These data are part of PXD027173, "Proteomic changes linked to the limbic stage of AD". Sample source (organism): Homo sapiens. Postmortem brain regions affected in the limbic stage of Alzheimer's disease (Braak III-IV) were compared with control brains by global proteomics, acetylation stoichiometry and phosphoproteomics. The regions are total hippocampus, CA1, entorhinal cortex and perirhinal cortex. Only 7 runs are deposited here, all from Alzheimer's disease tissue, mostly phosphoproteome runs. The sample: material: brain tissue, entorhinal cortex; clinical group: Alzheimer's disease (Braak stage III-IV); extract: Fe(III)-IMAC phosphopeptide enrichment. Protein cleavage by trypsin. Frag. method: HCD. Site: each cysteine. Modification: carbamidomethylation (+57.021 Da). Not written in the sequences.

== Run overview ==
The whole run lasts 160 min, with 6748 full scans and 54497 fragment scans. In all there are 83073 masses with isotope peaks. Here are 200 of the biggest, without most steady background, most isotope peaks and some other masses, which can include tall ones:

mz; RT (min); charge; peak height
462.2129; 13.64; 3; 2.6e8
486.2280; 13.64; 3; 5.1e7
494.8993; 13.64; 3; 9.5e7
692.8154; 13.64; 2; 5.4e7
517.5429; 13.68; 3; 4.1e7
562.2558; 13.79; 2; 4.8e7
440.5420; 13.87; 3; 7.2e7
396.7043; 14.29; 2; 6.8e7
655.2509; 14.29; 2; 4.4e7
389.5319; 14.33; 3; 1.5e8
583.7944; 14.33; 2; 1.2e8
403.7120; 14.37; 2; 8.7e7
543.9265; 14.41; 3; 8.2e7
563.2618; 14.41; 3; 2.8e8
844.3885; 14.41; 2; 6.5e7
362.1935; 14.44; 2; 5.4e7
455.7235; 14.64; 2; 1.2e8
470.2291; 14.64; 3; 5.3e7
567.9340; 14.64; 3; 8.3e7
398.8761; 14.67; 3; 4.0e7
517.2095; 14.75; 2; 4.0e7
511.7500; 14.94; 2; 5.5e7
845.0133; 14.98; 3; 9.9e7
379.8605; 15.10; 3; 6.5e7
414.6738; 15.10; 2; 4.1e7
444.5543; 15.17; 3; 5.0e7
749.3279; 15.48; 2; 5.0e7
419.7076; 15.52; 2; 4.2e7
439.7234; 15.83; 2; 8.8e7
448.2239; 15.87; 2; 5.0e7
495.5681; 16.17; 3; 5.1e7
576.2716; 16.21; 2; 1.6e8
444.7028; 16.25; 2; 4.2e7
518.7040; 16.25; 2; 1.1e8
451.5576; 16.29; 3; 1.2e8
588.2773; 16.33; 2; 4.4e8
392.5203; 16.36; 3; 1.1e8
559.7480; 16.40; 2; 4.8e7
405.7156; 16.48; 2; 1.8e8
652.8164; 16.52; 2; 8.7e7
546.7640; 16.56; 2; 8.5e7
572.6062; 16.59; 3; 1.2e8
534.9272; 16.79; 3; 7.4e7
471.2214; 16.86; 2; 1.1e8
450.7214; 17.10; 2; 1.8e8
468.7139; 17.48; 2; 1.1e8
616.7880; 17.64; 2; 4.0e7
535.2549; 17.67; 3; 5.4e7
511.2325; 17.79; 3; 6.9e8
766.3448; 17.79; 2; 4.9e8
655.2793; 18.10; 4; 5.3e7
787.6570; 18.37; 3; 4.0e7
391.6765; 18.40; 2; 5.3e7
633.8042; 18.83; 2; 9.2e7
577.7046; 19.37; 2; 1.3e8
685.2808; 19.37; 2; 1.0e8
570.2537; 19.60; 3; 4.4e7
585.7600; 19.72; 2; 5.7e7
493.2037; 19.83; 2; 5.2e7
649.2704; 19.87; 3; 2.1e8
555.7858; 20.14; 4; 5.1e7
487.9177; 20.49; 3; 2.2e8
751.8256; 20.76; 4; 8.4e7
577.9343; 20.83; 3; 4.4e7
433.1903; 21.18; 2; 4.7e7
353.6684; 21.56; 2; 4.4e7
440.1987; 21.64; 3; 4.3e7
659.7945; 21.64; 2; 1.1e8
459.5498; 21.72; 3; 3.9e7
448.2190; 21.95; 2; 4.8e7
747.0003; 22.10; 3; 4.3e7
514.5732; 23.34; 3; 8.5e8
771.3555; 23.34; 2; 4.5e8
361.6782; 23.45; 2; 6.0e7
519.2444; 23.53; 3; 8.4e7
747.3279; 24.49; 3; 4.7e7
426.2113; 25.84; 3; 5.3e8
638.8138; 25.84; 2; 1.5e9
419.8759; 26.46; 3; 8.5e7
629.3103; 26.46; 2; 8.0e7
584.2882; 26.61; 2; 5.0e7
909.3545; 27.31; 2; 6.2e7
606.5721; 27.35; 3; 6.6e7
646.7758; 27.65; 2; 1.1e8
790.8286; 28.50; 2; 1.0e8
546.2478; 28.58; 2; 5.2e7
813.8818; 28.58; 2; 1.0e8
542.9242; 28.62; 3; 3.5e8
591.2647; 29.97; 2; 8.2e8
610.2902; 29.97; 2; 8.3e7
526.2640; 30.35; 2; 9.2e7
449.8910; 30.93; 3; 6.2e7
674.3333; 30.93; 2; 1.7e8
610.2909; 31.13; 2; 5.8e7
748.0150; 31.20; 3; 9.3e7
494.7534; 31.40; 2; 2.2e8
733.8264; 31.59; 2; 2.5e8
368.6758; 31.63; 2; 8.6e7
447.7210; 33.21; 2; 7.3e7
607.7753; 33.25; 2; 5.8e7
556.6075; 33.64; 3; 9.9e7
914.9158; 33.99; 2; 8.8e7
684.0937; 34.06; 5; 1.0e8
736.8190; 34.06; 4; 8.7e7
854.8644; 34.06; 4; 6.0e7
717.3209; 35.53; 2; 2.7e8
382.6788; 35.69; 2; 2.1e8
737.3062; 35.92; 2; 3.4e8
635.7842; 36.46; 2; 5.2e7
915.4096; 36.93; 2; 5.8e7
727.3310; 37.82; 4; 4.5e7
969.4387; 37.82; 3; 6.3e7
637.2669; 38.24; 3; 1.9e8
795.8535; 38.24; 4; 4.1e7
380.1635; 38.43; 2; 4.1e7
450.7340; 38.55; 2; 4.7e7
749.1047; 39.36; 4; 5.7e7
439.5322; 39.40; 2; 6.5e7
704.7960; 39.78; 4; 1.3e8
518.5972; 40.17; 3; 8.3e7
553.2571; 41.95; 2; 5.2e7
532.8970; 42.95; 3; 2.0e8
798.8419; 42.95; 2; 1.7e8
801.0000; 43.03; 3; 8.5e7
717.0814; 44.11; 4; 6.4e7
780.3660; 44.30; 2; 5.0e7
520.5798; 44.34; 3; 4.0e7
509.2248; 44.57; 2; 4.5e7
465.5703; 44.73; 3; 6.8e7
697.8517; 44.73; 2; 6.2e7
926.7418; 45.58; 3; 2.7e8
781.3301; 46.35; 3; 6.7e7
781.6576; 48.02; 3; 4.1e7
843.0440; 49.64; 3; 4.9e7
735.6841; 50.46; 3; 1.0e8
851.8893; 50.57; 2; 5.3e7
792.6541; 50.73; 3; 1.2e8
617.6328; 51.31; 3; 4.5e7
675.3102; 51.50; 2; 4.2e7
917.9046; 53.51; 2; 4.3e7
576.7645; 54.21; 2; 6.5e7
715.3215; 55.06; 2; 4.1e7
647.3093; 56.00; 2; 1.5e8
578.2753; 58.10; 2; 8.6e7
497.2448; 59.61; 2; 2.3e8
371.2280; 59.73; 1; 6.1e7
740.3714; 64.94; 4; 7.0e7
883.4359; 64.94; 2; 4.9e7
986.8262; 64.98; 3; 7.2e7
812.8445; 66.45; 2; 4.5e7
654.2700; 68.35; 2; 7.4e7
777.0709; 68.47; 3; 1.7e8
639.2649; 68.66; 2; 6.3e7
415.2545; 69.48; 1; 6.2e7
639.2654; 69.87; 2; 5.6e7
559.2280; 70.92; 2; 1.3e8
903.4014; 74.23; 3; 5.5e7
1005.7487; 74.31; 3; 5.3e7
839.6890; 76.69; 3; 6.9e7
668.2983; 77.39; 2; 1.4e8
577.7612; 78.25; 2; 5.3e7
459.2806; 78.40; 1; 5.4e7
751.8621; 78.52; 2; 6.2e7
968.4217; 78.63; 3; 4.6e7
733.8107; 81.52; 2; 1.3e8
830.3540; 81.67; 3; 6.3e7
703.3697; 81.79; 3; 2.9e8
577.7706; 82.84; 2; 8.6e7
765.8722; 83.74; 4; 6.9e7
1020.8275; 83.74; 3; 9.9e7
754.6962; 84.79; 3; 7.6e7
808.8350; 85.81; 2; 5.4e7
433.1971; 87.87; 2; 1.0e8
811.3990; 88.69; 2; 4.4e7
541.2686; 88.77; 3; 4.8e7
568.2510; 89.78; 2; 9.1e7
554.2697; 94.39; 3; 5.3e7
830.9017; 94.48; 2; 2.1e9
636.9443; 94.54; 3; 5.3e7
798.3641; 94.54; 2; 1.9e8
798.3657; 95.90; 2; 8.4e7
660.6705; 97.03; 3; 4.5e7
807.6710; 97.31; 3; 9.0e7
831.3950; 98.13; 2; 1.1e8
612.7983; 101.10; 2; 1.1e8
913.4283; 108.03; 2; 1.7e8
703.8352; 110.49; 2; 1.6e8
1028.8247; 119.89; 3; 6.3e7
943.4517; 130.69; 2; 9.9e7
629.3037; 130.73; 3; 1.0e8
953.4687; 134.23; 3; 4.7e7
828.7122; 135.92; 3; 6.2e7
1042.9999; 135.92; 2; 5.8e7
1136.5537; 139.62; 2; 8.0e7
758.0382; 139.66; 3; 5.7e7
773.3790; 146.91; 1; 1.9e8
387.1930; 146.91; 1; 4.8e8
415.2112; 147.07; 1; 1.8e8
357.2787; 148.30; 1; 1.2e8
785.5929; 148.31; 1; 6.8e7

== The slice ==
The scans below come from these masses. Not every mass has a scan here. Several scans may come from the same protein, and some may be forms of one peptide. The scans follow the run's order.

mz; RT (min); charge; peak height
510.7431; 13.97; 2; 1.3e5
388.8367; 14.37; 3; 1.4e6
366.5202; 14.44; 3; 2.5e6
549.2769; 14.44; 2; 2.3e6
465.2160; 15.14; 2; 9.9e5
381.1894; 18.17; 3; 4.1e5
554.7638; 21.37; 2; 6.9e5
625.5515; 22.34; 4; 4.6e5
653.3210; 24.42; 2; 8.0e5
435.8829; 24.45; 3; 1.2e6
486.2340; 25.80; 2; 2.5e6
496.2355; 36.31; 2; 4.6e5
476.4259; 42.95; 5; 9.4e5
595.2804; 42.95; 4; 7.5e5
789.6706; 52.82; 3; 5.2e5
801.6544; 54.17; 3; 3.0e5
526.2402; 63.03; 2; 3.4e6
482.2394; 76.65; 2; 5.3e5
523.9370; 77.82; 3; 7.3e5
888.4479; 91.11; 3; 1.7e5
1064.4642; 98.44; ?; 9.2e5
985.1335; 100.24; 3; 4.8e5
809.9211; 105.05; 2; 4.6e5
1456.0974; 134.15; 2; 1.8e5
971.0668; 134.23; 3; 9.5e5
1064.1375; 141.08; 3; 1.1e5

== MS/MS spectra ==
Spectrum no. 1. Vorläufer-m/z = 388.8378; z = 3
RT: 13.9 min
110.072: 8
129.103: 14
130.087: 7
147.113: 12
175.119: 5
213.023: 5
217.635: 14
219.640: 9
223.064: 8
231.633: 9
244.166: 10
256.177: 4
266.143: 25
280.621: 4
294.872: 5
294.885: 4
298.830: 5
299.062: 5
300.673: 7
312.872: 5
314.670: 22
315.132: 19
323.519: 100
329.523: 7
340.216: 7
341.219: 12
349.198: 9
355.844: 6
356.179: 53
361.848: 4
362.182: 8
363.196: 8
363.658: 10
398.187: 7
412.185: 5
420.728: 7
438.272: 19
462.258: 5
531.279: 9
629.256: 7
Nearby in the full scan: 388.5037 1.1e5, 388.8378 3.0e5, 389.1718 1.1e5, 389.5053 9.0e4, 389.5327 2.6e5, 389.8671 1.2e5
Leading candidate: RVS[Phospho]HS[Phospho]PPPK (prob. 0.99)
Peak annotations:
110.072 imm. H
129.103 y1-H2O
130.087 y1-NH3
147.113 y1
219.640 y4++
231.633 b4-H3PO4++
244.166 y2
256.177 b2
280.621 b4++
315.132 b5-H3PO4++
341.219 y3
356.179 p-H3PO4+++
363.658 b6-H3PO4++
412.185 b7-H3PO4++
438.272 y4
462.258 b4-H3PO4
629.256 b5-H3PO4

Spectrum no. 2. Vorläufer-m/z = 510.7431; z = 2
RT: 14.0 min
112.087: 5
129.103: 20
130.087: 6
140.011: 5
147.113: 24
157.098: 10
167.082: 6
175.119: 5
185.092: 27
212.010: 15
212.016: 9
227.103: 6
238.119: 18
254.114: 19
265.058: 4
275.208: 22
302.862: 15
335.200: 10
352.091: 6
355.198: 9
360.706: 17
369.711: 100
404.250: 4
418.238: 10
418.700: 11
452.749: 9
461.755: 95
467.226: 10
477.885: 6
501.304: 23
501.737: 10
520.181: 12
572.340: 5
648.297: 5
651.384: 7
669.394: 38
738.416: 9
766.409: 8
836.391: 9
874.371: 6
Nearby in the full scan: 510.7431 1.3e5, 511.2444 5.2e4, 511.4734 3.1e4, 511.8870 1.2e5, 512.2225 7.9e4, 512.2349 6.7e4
Leading candidate: SPS[Phospho]PAPEKK (prob. 0.99)
Peak annotations:
129.103 y1-H2O
130.087 y1-NH3
147.113 y1
157.098 a2
167.082 b2-H2O
185.092 b2
227.103 int. PE
254.114 b3-H3PO4
265.058 int. PS[Phospho]
275.208 y2
335.200 y6++
352.091 b3
355.198 int. PEK
369.711 y7-H3PO4++
404.250 y3
418.238 y8-H3PO4++
418.700 y7++
461.755 p-H3PO4++
467.226 y8++
501.304 y4
501.737 p-H2O++
520.181 b5
572.340 y5
648.297 b7-H3PO4
651.384 y6-H2O
669.394 y6
738.416 y7-H3PO4
836.391 y7
874.371 b8

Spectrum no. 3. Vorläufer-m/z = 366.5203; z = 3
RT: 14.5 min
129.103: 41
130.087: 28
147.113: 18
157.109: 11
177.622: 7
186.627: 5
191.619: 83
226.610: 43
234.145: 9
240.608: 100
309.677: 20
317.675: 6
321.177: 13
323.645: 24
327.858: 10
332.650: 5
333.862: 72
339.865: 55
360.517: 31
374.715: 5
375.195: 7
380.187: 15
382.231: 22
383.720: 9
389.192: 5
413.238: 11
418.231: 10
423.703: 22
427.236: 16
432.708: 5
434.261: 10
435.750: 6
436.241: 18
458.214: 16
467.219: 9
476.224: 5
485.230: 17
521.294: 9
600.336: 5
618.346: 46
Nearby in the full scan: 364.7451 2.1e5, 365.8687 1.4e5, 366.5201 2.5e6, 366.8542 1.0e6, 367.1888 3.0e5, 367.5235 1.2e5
Leading candidate: RRS[Phospho]PSLSSK (prob. 0.99)
Peak annotations:
129.103 y1-H2O
130.087 y1-NH3
147.113 y1
157.109 b2++
191.619 b3-H3PO4++
234.145 y2
240.608 b3++
309.677 y6++
321.177 y3
323.645 b5-H2O++
332.650 b5++
333.862 p-H3PO4+++
360.517 p-H2O+++
380.187 b6-H2O++
382.231 b3-H3PO4
383.720 b7-H3PO4++
389.192 b6++
423.703 b7-H2O++
427.236 b8-H3PO4++
432.708 b7++
434.261 y4
467.219 b8-H2O++
476.224 b8++
521.294 y5
600.336 y6-H2O
618.346 y6

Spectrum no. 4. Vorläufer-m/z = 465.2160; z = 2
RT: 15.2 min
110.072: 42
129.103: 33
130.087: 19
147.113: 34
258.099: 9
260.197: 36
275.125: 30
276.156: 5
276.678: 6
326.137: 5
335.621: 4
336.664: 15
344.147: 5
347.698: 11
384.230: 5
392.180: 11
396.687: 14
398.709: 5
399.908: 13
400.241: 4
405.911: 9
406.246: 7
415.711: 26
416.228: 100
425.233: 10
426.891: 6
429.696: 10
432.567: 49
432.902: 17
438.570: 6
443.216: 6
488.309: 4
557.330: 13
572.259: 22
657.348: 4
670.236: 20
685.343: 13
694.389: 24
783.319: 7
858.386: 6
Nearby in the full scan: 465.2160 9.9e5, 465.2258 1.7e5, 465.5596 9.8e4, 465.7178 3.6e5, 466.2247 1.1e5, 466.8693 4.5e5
Leading candidate: HHS[Phospho]VEIK (prob. 0.99)
Peak annotations:
110.072 imm. H
129.103 y1-H2O
130.087 y1-NH3
147.113 y1
260.197 y2
275.125 b2
335.621 b5++
344.147 b3-H3PO4
347.698 y6-H3PO4++
396.687 y6++
416.228 p-H3PO4++
443.216 b4-H3PO4
488.309 y4
557.330 y5-H3PO4
572.259 b5-H3PO4
670.236 b5
685.343 b6-H3PO4
694.389 y6-H3PO4
783.319 b6

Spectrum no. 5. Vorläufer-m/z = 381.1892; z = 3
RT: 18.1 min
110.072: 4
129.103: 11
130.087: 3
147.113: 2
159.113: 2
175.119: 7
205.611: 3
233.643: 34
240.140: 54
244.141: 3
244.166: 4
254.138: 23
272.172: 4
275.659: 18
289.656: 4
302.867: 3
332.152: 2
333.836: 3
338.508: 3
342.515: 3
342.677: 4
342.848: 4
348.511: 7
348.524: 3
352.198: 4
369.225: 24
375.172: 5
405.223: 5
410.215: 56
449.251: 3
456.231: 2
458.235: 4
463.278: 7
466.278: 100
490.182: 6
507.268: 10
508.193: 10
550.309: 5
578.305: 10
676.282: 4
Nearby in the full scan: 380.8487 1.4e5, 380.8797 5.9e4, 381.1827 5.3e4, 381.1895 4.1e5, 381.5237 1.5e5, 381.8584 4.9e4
Leading candidate: RSPS[Phospho]PAPPPR (prob. 0.65) or RS[Phospho]PSPAPPPR (prob. 0.35)
The peaks do not settle the modification site.
Peak annotations for the first candidate:
175.119 y1
205.611 b4-H3PO4++
233.643 y4++
244.141 b2
254.138 b5-H3PO4++
272.172 y2
289.656 b6-H3PO4++
352.198 y3-NH3
369.225 y3
410.215 b4-H3PO4
449.251 y4-NH3
466.278 y4
490.182 b4-H2O
507.268 b5-H3PO4
508.193 b4
578.305 b6-H3PO4
676.282 b6

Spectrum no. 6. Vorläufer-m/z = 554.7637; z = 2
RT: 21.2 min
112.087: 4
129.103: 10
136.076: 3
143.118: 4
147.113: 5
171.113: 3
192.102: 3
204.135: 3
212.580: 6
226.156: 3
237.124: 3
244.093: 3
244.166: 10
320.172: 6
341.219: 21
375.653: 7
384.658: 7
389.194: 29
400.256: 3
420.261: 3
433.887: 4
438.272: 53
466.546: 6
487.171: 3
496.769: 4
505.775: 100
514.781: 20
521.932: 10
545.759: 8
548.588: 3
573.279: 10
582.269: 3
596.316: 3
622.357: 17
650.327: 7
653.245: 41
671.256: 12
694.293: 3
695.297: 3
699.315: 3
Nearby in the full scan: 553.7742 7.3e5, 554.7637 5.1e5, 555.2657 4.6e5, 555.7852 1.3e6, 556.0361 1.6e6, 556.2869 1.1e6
Leading candidate: RYS[Phospho]PSPPPK (prob. 0.99)
Peak annotations:
112.087 imm. R-NH3
129.103 y1-H2O
136.076 imm. Y
147.113 y1
226.156 y2-H2O
244.166 y2
320.172 b2
341.219 y3
375.653 b6-H2O++
384.658 b6++
389.194 b3-H3PO4
420.261 y4-H2O
438.272 y4
487.171 b3
505.775 p-H3PO4++
545.759 p-H2O++
573.279 b5-H3PO4
622.357 y6
653.245 b5-H2O
671.256 b5

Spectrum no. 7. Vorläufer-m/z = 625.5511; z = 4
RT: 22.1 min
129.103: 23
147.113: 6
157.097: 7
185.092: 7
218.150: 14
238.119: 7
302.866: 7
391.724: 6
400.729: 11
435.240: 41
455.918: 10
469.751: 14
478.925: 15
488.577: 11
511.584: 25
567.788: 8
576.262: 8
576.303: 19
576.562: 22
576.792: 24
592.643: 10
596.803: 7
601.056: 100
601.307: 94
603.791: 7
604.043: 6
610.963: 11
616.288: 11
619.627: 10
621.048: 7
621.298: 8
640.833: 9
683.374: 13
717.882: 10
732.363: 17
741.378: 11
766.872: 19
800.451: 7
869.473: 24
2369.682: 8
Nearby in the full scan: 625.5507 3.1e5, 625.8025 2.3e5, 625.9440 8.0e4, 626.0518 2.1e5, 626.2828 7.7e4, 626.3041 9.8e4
Leading candidate: unassigned

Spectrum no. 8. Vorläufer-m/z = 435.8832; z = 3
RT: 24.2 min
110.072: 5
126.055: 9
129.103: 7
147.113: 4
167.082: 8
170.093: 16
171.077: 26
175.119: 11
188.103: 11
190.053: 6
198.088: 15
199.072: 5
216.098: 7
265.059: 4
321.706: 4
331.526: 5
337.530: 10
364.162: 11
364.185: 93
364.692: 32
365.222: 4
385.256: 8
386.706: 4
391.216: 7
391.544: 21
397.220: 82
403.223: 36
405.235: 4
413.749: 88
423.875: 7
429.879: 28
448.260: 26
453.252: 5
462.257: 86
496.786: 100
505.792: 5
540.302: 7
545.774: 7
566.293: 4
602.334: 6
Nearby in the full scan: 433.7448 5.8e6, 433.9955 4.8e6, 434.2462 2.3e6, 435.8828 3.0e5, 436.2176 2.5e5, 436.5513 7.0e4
Leading candidate: QSPS[Phospho]PSTRPIR (prob. 0.99)
Peak annotations:
175.119 y1
188.103 a2
198.088 b2-H2O
199.072 b2-NH3
216.098 b2
265.059 int. PS[Phospho]
321.706 y5++
364.185 y9+++
365.222 y6++
385.256 y3
403.223 p-H3PO4+++
405.235 y7-NH3++
413.749 y7++
429.879 p-H2O+++
448.260 y8-H3PO4++
496.786 y9-H3PO4++
540.302 y10-H3PO4++
545.774 y9++

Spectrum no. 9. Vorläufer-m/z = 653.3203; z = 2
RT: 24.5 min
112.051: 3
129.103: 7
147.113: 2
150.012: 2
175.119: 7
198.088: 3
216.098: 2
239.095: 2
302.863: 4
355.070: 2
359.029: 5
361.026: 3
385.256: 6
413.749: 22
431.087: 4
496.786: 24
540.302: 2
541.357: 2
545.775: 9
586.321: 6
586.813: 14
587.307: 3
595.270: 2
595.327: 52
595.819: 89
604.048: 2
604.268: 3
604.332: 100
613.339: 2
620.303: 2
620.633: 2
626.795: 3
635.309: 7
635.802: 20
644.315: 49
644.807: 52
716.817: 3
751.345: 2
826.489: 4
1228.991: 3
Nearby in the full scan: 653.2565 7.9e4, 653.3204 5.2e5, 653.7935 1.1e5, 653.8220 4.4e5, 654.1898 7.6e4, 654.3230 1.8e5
Same neutral mass as scan 8, in a different charge state and at about the same time. Shared peaks include that scan's b2, y1, y3, y7++ and y9++.
Leading candidate: QSPS[Phospho]PSTRPIR (prob. 0.99)
Peak annotations:
175.119 y1
198.088 b2-H2O
216.098 b2
385.256 y3
413.749 y7++
496.786 y9-H3PO4++
540.302 y10-H3PO4++
541.357 y4
545.775 y9++
604.332 p-H3PO4++
644.315 p-H2O++
644.807 p-NH3++
826.489 y7

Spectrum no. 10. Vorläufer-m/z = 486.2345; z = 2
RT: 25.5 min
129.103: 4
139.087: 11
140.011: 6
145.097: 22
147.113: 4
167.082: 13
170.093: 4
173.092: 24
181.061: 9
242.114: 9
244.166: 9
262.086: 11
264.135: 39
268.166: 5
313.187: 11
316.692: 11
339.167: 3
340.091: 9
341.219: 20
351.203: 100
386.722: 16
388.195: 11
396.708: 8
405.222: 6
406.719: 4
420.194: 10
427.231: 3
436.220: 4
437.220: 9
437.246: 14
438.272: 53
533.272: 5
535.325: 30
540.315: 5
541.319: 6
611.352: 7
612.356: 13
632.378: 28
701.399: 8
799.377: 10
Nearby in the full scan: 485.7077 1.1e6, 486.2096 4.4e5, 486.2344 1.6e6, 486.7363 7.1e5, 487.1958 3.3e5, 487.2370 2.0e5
Leading candidate: TAS[Phospho]PPPPPK (prob. 0.99)
Peak annotations:
129.103 y1-H2O
145.097 a2
147.113 y1
173.092 b2
242.114 b3-H3PO4
244.166 y2
268.166 y5++
316.692 y6++
339.167 b4-H3PO4
340.091 b3
341.219 y3
351.203 y7-H3PO4++
386.722 y8-H3PO4++
436.220 b5-H3PO4
437.246 p-H3PO4++
438.272 y4
533.272 b6-H3PO4
535.325 y5
632.378 y6
701.399 y7-H3PO4
799.377 y7

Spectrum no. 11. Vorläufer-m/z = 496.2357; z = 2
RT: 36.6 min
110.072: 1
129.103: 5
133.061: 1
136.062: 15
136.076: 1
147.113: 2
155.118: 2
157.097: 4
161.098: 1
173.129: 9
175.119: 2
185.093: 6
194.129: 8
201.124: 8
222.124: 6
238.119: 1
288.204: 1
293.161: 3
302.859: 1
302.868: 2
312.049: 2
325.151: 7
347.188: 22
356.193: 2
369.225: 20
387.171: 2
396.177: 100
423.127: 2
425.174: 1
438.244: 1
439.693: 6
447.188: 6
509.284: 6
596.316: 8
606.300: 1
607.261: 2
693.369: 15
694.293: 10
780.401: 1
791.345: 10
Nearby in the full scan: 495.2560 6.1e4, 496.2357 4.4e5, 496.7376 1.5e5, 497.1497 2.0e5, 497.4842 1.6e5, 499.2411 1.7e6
Leading candidate: LSPSAS[Phospho]PPR (prob. 0.99)
Peak annotations:
157.097 int. SP-CO
173.129 a2
175.119 y1
185.093 int. SP
201.124 b2
347.188 y7-H3PO4++
369.225 y3
387.171 y7-H2O++
396.177 y7++
423.127 int. PSAS[Phospho]
438.244 y4-H3PO4
439.693 y8++
509.284 y5-H3PO4
596.316 y6-H3PO4
607.261 y5
693.369 y7-H3PO4
694.293 y6
780.401 y8-H3PO4
791.345 y7

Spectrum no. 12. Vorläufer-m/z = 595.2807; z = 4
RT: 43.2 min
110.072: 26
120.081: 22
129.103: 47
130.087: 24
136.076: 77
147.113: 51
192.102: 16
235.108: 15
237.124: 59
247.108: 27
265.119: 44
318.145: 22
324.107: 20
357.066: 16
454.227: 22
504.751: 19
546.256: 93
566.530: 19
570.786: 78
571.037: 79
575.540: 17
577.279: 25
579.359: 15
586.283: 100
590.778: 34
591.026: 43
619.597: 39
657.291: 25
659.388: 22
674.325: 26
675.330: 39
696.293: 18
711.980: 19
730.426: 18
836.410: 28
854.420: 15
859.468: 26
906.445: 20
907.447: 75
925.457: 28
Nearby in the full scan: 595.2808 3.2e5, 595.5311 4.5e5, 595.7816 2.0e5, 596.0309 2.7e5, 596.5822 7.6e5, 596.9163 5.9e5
Leading candidate: RS[Phospho]PTHEKN[Deamidated]TMGAQEAHIYVK (prob. 0.70)
Peak annotations:
110.072 imm. H
129.103 y1-H2O
130.087 y1-NH3
136.076 imm. Y
147.113 y1
324.107 b2
570.786 p-H3PO4++++
571.037 p-H3PO4++++ 13C
590.778 p-H2O++++
591.026 p-NH3++++
619.597 b16+++
657.291 b17+++
659.388 y5
696.293 b12++
730.426 y6
859.468 y7

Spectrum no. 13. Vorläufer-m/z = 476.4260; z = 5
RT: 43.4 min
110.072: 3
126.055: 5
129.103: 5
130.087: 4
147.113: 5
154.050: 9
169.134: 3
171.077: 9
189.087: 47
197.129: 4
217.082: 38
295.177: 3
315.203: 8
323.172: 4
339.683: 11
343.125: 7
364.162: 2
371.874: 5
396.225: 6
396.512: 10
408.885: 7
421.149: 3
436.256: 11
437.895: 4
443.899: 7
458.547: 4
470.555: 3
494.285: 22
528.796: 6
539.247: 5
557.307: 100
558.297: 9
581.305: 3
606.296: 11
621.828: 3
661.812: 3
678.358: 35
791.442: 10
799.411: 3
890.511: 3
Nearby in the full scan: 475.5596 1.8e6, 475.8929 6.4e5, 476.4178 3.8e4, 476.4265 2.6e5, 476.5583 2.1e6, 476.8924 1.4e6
Leading candidate: none found

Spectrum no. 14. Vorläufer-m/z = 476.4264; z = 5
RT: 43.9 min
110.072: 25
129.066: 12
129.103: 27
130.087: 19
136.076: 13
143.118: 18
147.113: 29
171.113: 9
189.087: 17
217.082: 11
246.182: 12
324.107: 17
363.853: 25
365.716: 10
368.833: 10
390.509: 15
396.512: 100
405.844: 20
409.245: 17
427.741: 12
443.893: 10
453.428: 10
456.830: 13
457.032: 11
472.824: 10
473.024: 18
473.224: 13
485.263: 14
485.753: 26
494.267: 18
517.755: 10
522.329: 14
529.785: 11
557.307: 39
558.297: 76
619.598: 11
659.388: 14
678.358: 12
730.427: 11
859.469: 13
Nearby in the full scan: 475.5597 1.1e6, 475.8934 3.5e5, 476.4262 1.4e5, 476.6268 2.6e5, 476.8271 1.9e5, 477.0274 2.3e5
Leading candidate: RS[Phospho]PTHEKN[Deamidated]TMGAQEAHIYVK (prob. 0.90)
Peak annotations:
110.072 imm. H
129.066 int. GA
129.103 y1-H2O
130.087 y1-NH3
136.076 imm. Y
147.113 y1
189.087 int. N[Deamidated]T-CO
217.082 int. N[Deamidated]T
246.182 y2
324.107 b2
365.716 y6++
409.245 y3
456.830 p-H3PO4^5
457.032 p-H3PO4^5 13C
472.824 p-H2O^5
473.024 p-NH3^5
473.224 p-NH3^5 13C
485.263 y8-H2O++
485.753 y8-NH3++
494.267 y8++
517.755 b9-H3PO4++
522.329 y4
529.785 y9++
558.297 y10++
619.598 b16+++
659.388 y5
730.427 y6
859.469 y7

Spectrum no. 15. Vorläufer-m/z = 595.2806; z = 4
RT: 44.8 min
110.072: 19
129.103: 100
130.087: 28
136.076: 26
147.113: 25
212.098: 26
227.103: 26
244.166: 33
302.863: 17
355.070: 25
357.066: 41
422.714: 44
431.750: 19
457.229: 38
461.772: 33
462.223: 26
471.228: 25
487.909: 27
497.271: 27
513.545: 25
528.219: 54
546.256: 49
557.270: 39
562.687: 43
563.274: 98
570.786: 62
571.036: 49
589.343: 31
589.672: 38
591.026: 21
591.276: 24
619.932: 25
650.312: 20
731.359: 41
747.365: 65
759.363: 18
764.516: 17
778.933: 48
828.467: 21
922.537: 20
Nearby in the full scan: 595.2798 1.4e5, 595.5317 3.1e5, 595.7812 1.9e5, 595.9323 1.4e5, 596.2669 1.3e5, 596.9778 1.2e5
Leading candidate: no peptide assigned

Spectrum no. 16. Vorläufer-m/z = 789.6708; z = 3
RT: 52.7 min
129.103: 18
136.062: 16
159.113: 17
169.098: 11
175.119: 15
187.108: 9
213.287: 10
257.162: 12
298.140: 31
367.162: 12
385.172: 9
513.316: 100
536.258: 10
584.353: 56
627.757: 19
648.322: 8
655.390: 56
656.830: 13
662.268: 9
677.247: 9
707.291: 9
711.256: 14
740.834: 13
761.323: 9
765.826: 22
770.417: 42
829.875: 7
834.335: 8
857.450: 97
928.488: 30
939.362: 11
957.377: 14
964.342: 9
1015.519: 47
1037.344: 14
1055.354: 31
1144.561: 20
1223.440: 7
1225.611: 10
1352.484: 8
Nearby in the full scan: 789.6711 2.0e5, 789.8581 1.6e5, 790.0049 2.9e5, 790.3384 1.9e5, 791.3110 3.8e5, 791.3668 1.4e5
Leading candidate: SVS[Phospho]ESHTSCPAESASDAAPLQR (prob. 0.45) or SVSES[Phospho]HTSCPAESASDAAPLQR (prob. 0.30) or SVSESHT[Phospho]SCPAESASDAAPLQR (prob. 0.15) or S[Phospho]VSESHTSCPAESASDAAPLQR (prob. 0.05)
The peaks do not settle the modification site.
Peak annotations for the first candidate:
159.113 a2
169.098 b2-H2O
175.119 y1
187.108 b2
257.162 y4++
298.140 int. PAE
385.172 b4-H3PO4
513.316 y4
584.353 y5
627.757 b12-H3PO4++
648.322 y13-NH3++
655.390 y6
656.830 y13++
711.256 b13-H2O++
770.417 y7
857.450 y8
928.488 y9
957.377 b9-H3PO4
1015.519 y10
1037.344 b9-H2O
1055.354 b9
1144.561 y11
1223.440 b11
1352.484 b12

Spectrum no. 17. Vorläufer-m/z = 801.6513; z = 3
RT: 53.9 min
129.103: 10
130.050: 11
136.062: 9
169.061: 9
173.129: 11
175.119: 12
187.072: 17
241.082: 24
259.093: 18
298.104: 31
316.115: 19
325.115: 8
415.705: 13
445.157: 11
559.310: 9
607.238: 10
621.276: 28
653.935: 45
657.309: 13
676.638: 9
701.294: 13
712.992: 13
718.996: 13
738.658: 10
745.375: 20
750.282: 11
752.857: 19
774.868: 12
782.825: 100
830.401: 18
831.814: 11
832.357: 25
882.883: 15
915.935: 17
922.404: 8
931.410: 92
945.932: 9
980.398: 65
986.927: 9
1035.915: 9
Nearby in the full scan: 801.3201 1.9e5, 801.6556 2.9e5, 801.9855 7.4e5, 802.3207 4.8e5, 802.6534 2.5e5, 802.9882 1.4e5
Leading candidate: none found

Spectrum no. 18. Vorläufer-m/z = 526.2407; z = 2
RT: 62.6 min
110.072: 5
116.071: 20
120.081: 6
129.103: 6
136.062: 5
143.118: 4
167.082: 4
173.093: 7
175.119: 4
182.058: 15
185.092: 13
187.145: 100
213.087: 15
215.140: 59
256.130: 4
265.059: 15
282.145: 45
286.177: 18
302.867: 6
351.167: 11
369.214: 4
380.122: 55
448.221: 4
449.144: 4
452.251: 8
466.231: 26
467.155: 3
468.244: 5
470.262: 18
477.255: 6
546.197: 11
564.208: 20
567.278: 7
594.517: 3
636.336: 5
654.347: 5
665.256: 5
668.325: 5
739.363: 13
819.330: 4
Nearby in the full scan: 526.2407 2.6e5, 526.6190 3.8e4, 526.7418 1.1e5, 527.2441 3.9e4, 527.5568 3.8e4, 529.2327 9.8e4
Leading candidate: LTPGHY[Phospho]QR (prob. 0.95)
Peak annotations:
110.072 imm. H
175.119 y1
187.145 a2
215.140 b2
256.130 int. TPG
369.214 b4
477.255 p-H3PO4++
546.197 y3
665.256 y4-H2O

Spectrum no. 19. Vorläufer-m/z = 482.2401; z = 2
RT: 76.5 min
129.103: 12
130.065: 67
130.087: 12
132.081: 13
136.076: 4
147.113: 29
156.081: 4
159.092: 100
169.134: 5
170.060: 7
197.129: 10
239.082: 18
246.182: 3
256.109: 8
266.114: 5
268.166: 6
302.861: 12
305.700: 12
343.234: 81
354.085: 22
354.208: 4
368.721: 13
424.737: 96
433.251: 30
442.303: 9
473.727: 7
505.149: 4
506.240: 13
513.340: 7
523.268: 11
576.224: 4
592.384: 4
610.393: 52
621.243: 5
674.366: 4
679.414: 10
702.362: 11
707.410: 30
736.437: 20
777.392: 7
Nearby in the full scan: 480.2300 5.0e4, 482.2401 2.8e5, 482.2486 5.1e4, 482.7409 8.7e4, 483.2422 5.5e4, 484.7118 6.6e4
Leading candidate: WS[Phospho]PAVPVK (prob. 0.99)
Peak annotations:
129.103 y1-H2O
130.087 y1-NH3
147.113 y1
159.092 imm. W
169.134 int. VP-CO
197.129 int. VP
246.182 y2
256.109 b2-H3PO4
268.166 int. PAV
305.700 y6++
343.234 y3
354.085 b2
433.251 p-H3PO4++
442.303 y4
473.727 p-NH3++
513.340 y5
523.268 b5-H3PO4
610.393 y6
621.243 b5
679.414 y7-H3PO4
777.392 y7

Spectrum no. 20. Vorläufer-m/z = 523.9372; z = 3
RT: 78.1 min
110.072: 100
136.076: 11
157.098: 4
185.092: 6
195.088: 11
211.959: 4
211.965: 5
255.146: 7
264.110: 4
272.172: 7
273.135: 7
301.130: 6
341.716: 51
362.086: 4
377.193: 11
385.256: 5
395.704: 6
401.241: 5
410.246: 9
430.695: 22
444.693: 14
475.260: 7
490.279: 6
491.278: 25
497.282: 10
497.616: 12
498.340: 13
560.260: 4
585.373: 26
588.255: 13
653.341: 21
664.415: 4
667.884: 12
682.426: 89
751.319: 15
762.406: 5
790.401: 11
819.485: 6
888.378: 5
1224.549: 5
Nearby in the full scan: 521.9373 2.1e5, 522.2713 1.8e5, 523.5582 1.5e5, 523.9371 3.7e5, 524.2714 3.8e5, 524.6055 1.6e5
Leading candidate: HGS[Phospho]IIYHPSLLPR (prob. 0.85) or HGS[Phospho]IIYHPSILPR (prob. 0.10)
These differ only by I and L, which have the same mass.
Peak annotations for the first candidate:
110.072 imm. H
136.076 imm. Y
157.098 int. PS-CO
185.092 int. PS
195.088 b2
255.146 y2-NH3
264.110 b3-H3PO4
272.172 y2
273.135 int. YH-CO
301.130 int. YH
341.716 y6++
362.086 b3
377.193 b4-H3PO4
385.256 y3
395.704 b7-H3PO4++
401.241 y7-H2O++
410.246 y7++
444.693 b7++
490.279 b5-H3PO4
491.278 p-H3PO4+++
498.340 y4
560.260 a5
585.373 y5
588.255 b5
653.341 b6-H3PO4
664.415 y6-H2O
667.884 y12-H3PO4++
682.426 y6
751.319 b6
790.401 b7-H3PO4
819.485 y7
888.378 b7

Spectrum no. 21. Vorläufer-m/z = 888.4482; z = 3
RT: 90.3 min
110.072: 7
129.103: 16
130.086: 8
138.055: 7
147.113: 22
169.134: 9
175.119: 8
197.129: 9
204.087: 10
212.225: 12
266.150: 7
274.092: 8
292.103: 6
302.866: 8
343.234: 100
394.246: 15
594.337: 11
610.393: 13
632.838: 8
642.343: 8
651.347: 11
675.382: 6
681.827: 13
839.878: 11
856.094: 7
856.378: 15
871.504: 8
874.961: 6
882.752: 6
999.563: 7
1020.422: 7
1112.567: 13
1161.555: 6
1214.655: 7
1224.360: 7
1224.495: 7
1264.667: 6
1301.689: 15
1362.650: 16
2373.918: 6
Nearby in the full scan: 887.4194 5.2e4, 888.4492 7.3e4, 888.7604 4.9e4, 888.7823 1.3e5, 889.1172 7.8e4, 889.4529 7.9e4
Relative to scan 19, the neutral mass is about 1699.86 Da heavier. Recurring here: scan 19's y1, y3 and y6.
Leading candidate: KPPAPPSPVQSQSPSTNWS[Phospho]PAVPVK (prob. 0.80) or KPPAPPSPVQSQSPST[Phospho]NWSPAVPVK (prob. 0.05)
The peaks do not settle the modification site.
Peak annotations for the first candidate:
129.103 y1-H2O
130.086 y1-NH3
147.113 y1
169.134 int. PV-CO
197.129 int. PV
266.150 int. PPA
343.234 y3
394.246 b4
610.393 y6
632.838 y12-H3PO4++
642.343 b13-H2O++
651.347 b13++
675.382 b7
681.827 y12++
871.504 b9
999.563 b10
1214.655 b12
1264.667 y12-H3PO4
1301.689 b13
1362.650 y12

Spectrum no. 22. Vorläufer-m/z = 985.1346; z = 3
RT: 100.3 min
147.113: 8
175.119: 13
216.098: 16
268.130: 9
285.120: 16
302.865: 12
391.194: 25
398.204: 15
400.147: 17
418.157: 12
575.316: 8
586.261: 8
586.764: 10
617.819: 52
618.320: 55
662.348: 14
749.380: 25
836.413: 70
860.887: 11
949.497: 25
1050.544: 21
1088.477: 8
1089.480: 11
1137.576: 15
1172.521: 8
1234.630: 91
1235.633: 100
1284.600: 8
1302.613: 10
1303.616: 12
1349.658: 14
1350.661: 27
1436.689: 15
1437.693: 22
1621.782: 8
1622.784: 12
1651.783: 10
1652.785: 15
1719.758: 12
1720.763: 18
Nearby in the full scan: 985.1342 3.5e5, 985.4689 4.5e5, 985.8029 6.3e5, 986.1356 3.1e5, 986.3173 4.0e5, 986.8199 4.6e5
Leading candidate: SQS[Phospho]LPHSATVTLGGTSDPSTLSSSALSER (prob. 0.65) or SQSLPHS[Phospho]ATVTLGGTSDPSTLSSSALSER (prob. 0.25) or SQSLPHSAT[Phospho]VTLGGTSDPSTLSSSALSER (prob. 0.05)
The peaks do not settle the modification site.
Peak annotations for the first candidate:
175.119 y1
216.098 b2
285.120 b3-H3PO4
391.194 y3
398.204 b4-H3PO4
575.316 y5
586.261 b11-H2O++
586.764 b11-H2O++ 13C
617.819 y12++
618.320 y12++ 13C
662.348 y6
749.380 y7
836.413 y8
949.497 y9
1050.544 y10
1088.477 b10
1137.576 y11
1234.630 y12
1235.633 y12 13C
1284.600 b12-H2O
1302.613 b12
1303.616 b12 13C
1349.658 y13
1436.689 y14
1437.693 y14 13C
1621.782 b17-H3PO4
1622.784 b17-H3PO4 13C
1651.783 y17
1652.785 y17 13C
1719.758 b17
1720.763 b17 13C

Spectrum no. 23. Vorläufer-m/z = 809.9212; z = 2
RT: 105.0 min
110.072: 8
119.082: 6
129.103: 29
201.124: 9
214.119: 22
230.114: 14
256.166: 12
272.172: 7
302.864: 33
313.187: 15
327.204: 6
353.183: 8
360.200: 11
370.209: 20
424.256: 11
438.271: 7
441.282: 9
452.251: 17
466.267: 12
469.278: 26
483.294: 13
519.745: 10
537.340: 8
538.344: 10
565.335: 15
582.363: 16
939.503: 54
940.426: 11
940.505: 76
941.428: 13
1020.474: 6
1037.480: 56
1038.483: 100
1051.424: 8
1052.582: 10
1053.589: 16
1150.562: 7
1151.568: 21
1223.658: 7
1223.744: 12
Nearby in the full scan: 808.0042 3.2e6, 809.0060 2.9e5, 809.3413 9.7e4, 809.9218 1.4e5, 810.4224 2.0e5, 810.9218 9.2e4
Leading candidate: GVVNVLPGSGS[Phospho]LVGQR (prob. 0.60) or GVVNVLPGS[Phospho]GSLVGQR (prob. 0.30)
The peaks do not settle the modification site.
Peak annotations for the first candidate:
129.103 a2
256.166 b3
313.187 int. VVN
327.204 int. NVL
353.183 b4-NH3
360.200 y3
370.209 b4
424.256 int. NVLP
441.282 a5
452.251 b5-NH3
469.278 b5
565.335 b6-NH3
582.363 b6
939.503 y10-H3PO4
940.426 y9
1037.480 y10
1052.582 y11-H3PO4
1150.562 y11

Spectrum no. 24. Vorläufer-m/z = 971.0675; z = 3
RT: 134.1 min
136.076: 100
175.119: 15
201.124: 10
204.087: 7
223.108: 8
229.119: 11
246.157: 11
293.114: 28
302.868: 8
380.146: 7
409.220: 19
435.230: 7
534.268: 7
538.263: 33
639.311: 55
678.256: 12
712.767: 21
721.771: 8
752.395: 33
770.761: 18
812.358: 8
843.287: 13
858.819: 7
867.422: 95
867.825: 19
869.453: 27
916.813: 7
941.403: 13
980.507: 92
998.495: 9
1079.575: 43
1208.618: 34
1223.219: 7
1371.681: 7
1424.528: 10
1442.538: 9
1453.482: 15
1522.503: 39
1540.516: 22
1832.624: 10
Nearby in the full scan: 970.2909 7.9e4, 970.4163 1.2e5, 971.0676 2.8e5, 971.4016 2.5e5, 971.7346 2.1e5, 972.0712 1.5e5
Leading candidate: NPPPQDYES[Phospho]DDDSYEVLDLTEYAR (prob. 0.90) or NPPPQDYESDDDS[Phospho]YEVLDLTEYAR (prob. 0.05)
The peaks do not settle the modification site.
Peak annotations for the first candidate:
136.076 imm. Y
175.119 y1
201.124 int. EV-CO
229.119 int. EV
246.157 y2
293.114 int. YE
380.146 int. SYE
409.220 y3
534.268 b5
538.263 y4
639.311 y5
752.395 y6
812.358 b7
867.422 y7
941.403 b8
980.507 y8
1079.575 y9
1208.618 y10
1371.681 y11
1442.538 b13-H3PO4
1453.482 b12
1522.503 b13-H2O
1540.516 b13
1832.624 b15

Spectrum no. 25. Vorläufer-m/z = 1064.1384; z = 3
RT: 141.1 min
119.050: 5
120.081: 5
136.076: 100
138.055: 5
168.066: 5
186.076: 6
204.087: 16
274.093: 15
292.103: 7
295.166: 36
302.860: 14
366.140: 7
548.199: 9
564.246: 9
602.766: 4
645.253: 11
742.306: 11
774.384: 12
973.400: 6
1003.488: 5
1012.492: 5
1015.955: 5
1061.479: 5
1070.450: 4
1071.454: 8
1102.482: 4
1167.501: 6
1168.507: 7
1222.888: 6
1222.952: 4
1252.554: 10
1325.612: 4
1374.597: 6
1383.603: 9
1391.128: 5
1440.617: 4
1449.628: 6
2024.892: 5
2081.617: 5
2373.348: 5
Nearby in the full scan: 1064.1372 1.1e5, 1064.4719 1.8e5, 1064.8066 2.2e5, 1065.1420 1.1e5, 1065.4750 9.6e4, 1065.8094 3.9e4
Leading candidate: FDPFGPIGTS[Phospho]PPGPNPDHLPPPGYDDMYL (prob. 0.80) or FDPFGPIGT[Phospho]SPPGPNPDHLPPPGYDDMYL (prob. 0.10)
The peaks do not settle the modification site.
Peak annotations for the first candidate:
120.081 imm. F
136.076 imm. Y
295.166 y2
548.199 int. PGYDD
564.246 b5
645.253 int. PPGYDD
774.384 b7
973.400 y8
1070.450 y9
1167.501 y10
1168.507 y10 13C
1374.597 b26-NH3++

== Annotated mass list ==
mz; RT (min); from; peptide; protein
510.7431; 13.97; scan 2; SPS[Phospho]PAPEKK; SRRM1
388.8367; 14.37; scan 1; RVS[Phospho]HS[Phospho]PPPK; SRRM1
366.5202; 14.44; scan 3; RRS[Phospho]PSLSSK; SRRM1
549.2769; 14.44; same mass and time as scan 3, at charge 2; RRS[Phospho]PSLSSK; SRRM1
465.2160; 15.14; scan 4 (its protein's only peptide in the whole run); HHS[Phospho]VEIK; SAFB2 (rests on one peptide)
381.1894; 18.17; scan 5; RSPS[Phospho]PAPPPR (site uncertain); SRRM1
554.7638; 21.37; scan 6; RYS[Phospho]PSPPPK; SRRM1
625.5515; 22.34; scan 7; unknown; -
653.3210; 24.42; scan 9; QSPS[Phospho]PSTRPIR; SRRM1
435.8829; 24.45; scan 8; QSPS[Phospho]PSTRPIR; SRRM1
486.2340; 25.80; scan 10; TAS[Phospho]PPPPPK; SRRM1
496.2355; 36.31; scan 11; LSPSAS[Phospho]PPR; SRRM1
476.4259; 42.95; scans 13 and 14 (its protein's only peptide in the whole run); RS[Phospho]PTHEKN[Deamidated]TMGAQEAHIYVK; OPALIN (rests on one peptide)
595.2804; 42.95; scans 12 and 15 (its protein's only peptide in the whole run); RS[Phospho]PTHEKN[Deamidated]TMGAQEAHIYVK (uncertain); OPALIN, if the peptide is right (rests on one peptide)
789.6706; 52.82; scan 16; SVS[Phospho]ESHTSCPAESASDAAPLQR (site uncertain); TBC1D22A
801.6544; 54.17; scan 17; unknown; -
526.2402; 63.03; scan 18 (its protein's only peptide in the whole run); LTPGHY[Phospho]QR; ABCA13 (rests on one peptide)
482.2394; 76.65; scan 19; WS[Phospho]PAVPVK; SRRM1
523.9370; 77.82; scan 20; HGS[Phospho]IIYHPSLLPR; ALDH1L1 (or a close relative)
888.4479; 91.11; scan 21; KPPAPPSPVQSQSPSTNWS[Phospho]PAVPVK (site uncertain); SRRM1
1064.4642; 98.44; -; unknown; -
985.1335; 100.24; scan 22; SQS[Phospho]LPHSATVTLGGTSDPSTLSSSALSER (site uncertain); TBC1D22A
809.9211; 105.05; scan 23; GVVNVLPGSGS[Phospho]LVGQR (site uncertain); ALDH1L1
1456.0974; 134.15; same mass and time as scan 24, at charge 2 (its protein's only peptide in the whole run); NPPPQDYES[Phospho]DDDSYEVLDLTEYAR (site uncertain); FUNDC1 (rests on one peptide)
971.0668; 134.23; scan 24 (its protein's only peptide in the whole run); NPPPQDYES[Phospho]DDDSYEVLDLTEYAR (site uncertain); FUNDC1 (rests on one peptide)
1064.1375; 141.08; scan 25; FDPFGPIGTS[Phospho]PPGPNPDHLPPPGYDDMYL (site uncertain); PSMF1

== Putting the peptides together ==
- Scans 1, 2, 3, 5, 6, 8, 9, 10, 11, 19 and 21: 10 peptides of Serine/arginine repetitive matrix protein 1 (SRRM1, Q8IYB3). These scans cover residues 209-217, 388-396, 559-568, 603-611, 614-622, 634-642, 651-659, 712-722 and 763-787 of its 904 residues.
- Scans 16 and 22: 2 peptides of TBC1 domain family member 22A (TBC1D22A, Q8WUA7). These scans cover residues 143-193 of its 517 residues.
- Scans 20 and 23: 2 peptides of Cytosolic 10-formyltetrahydrofolate dehydrogenase (ALDH1L1, O75891). These scans cover residues 100-112 and 621-636 of its 902 residues. 1 of the peptides could also come from a close relative.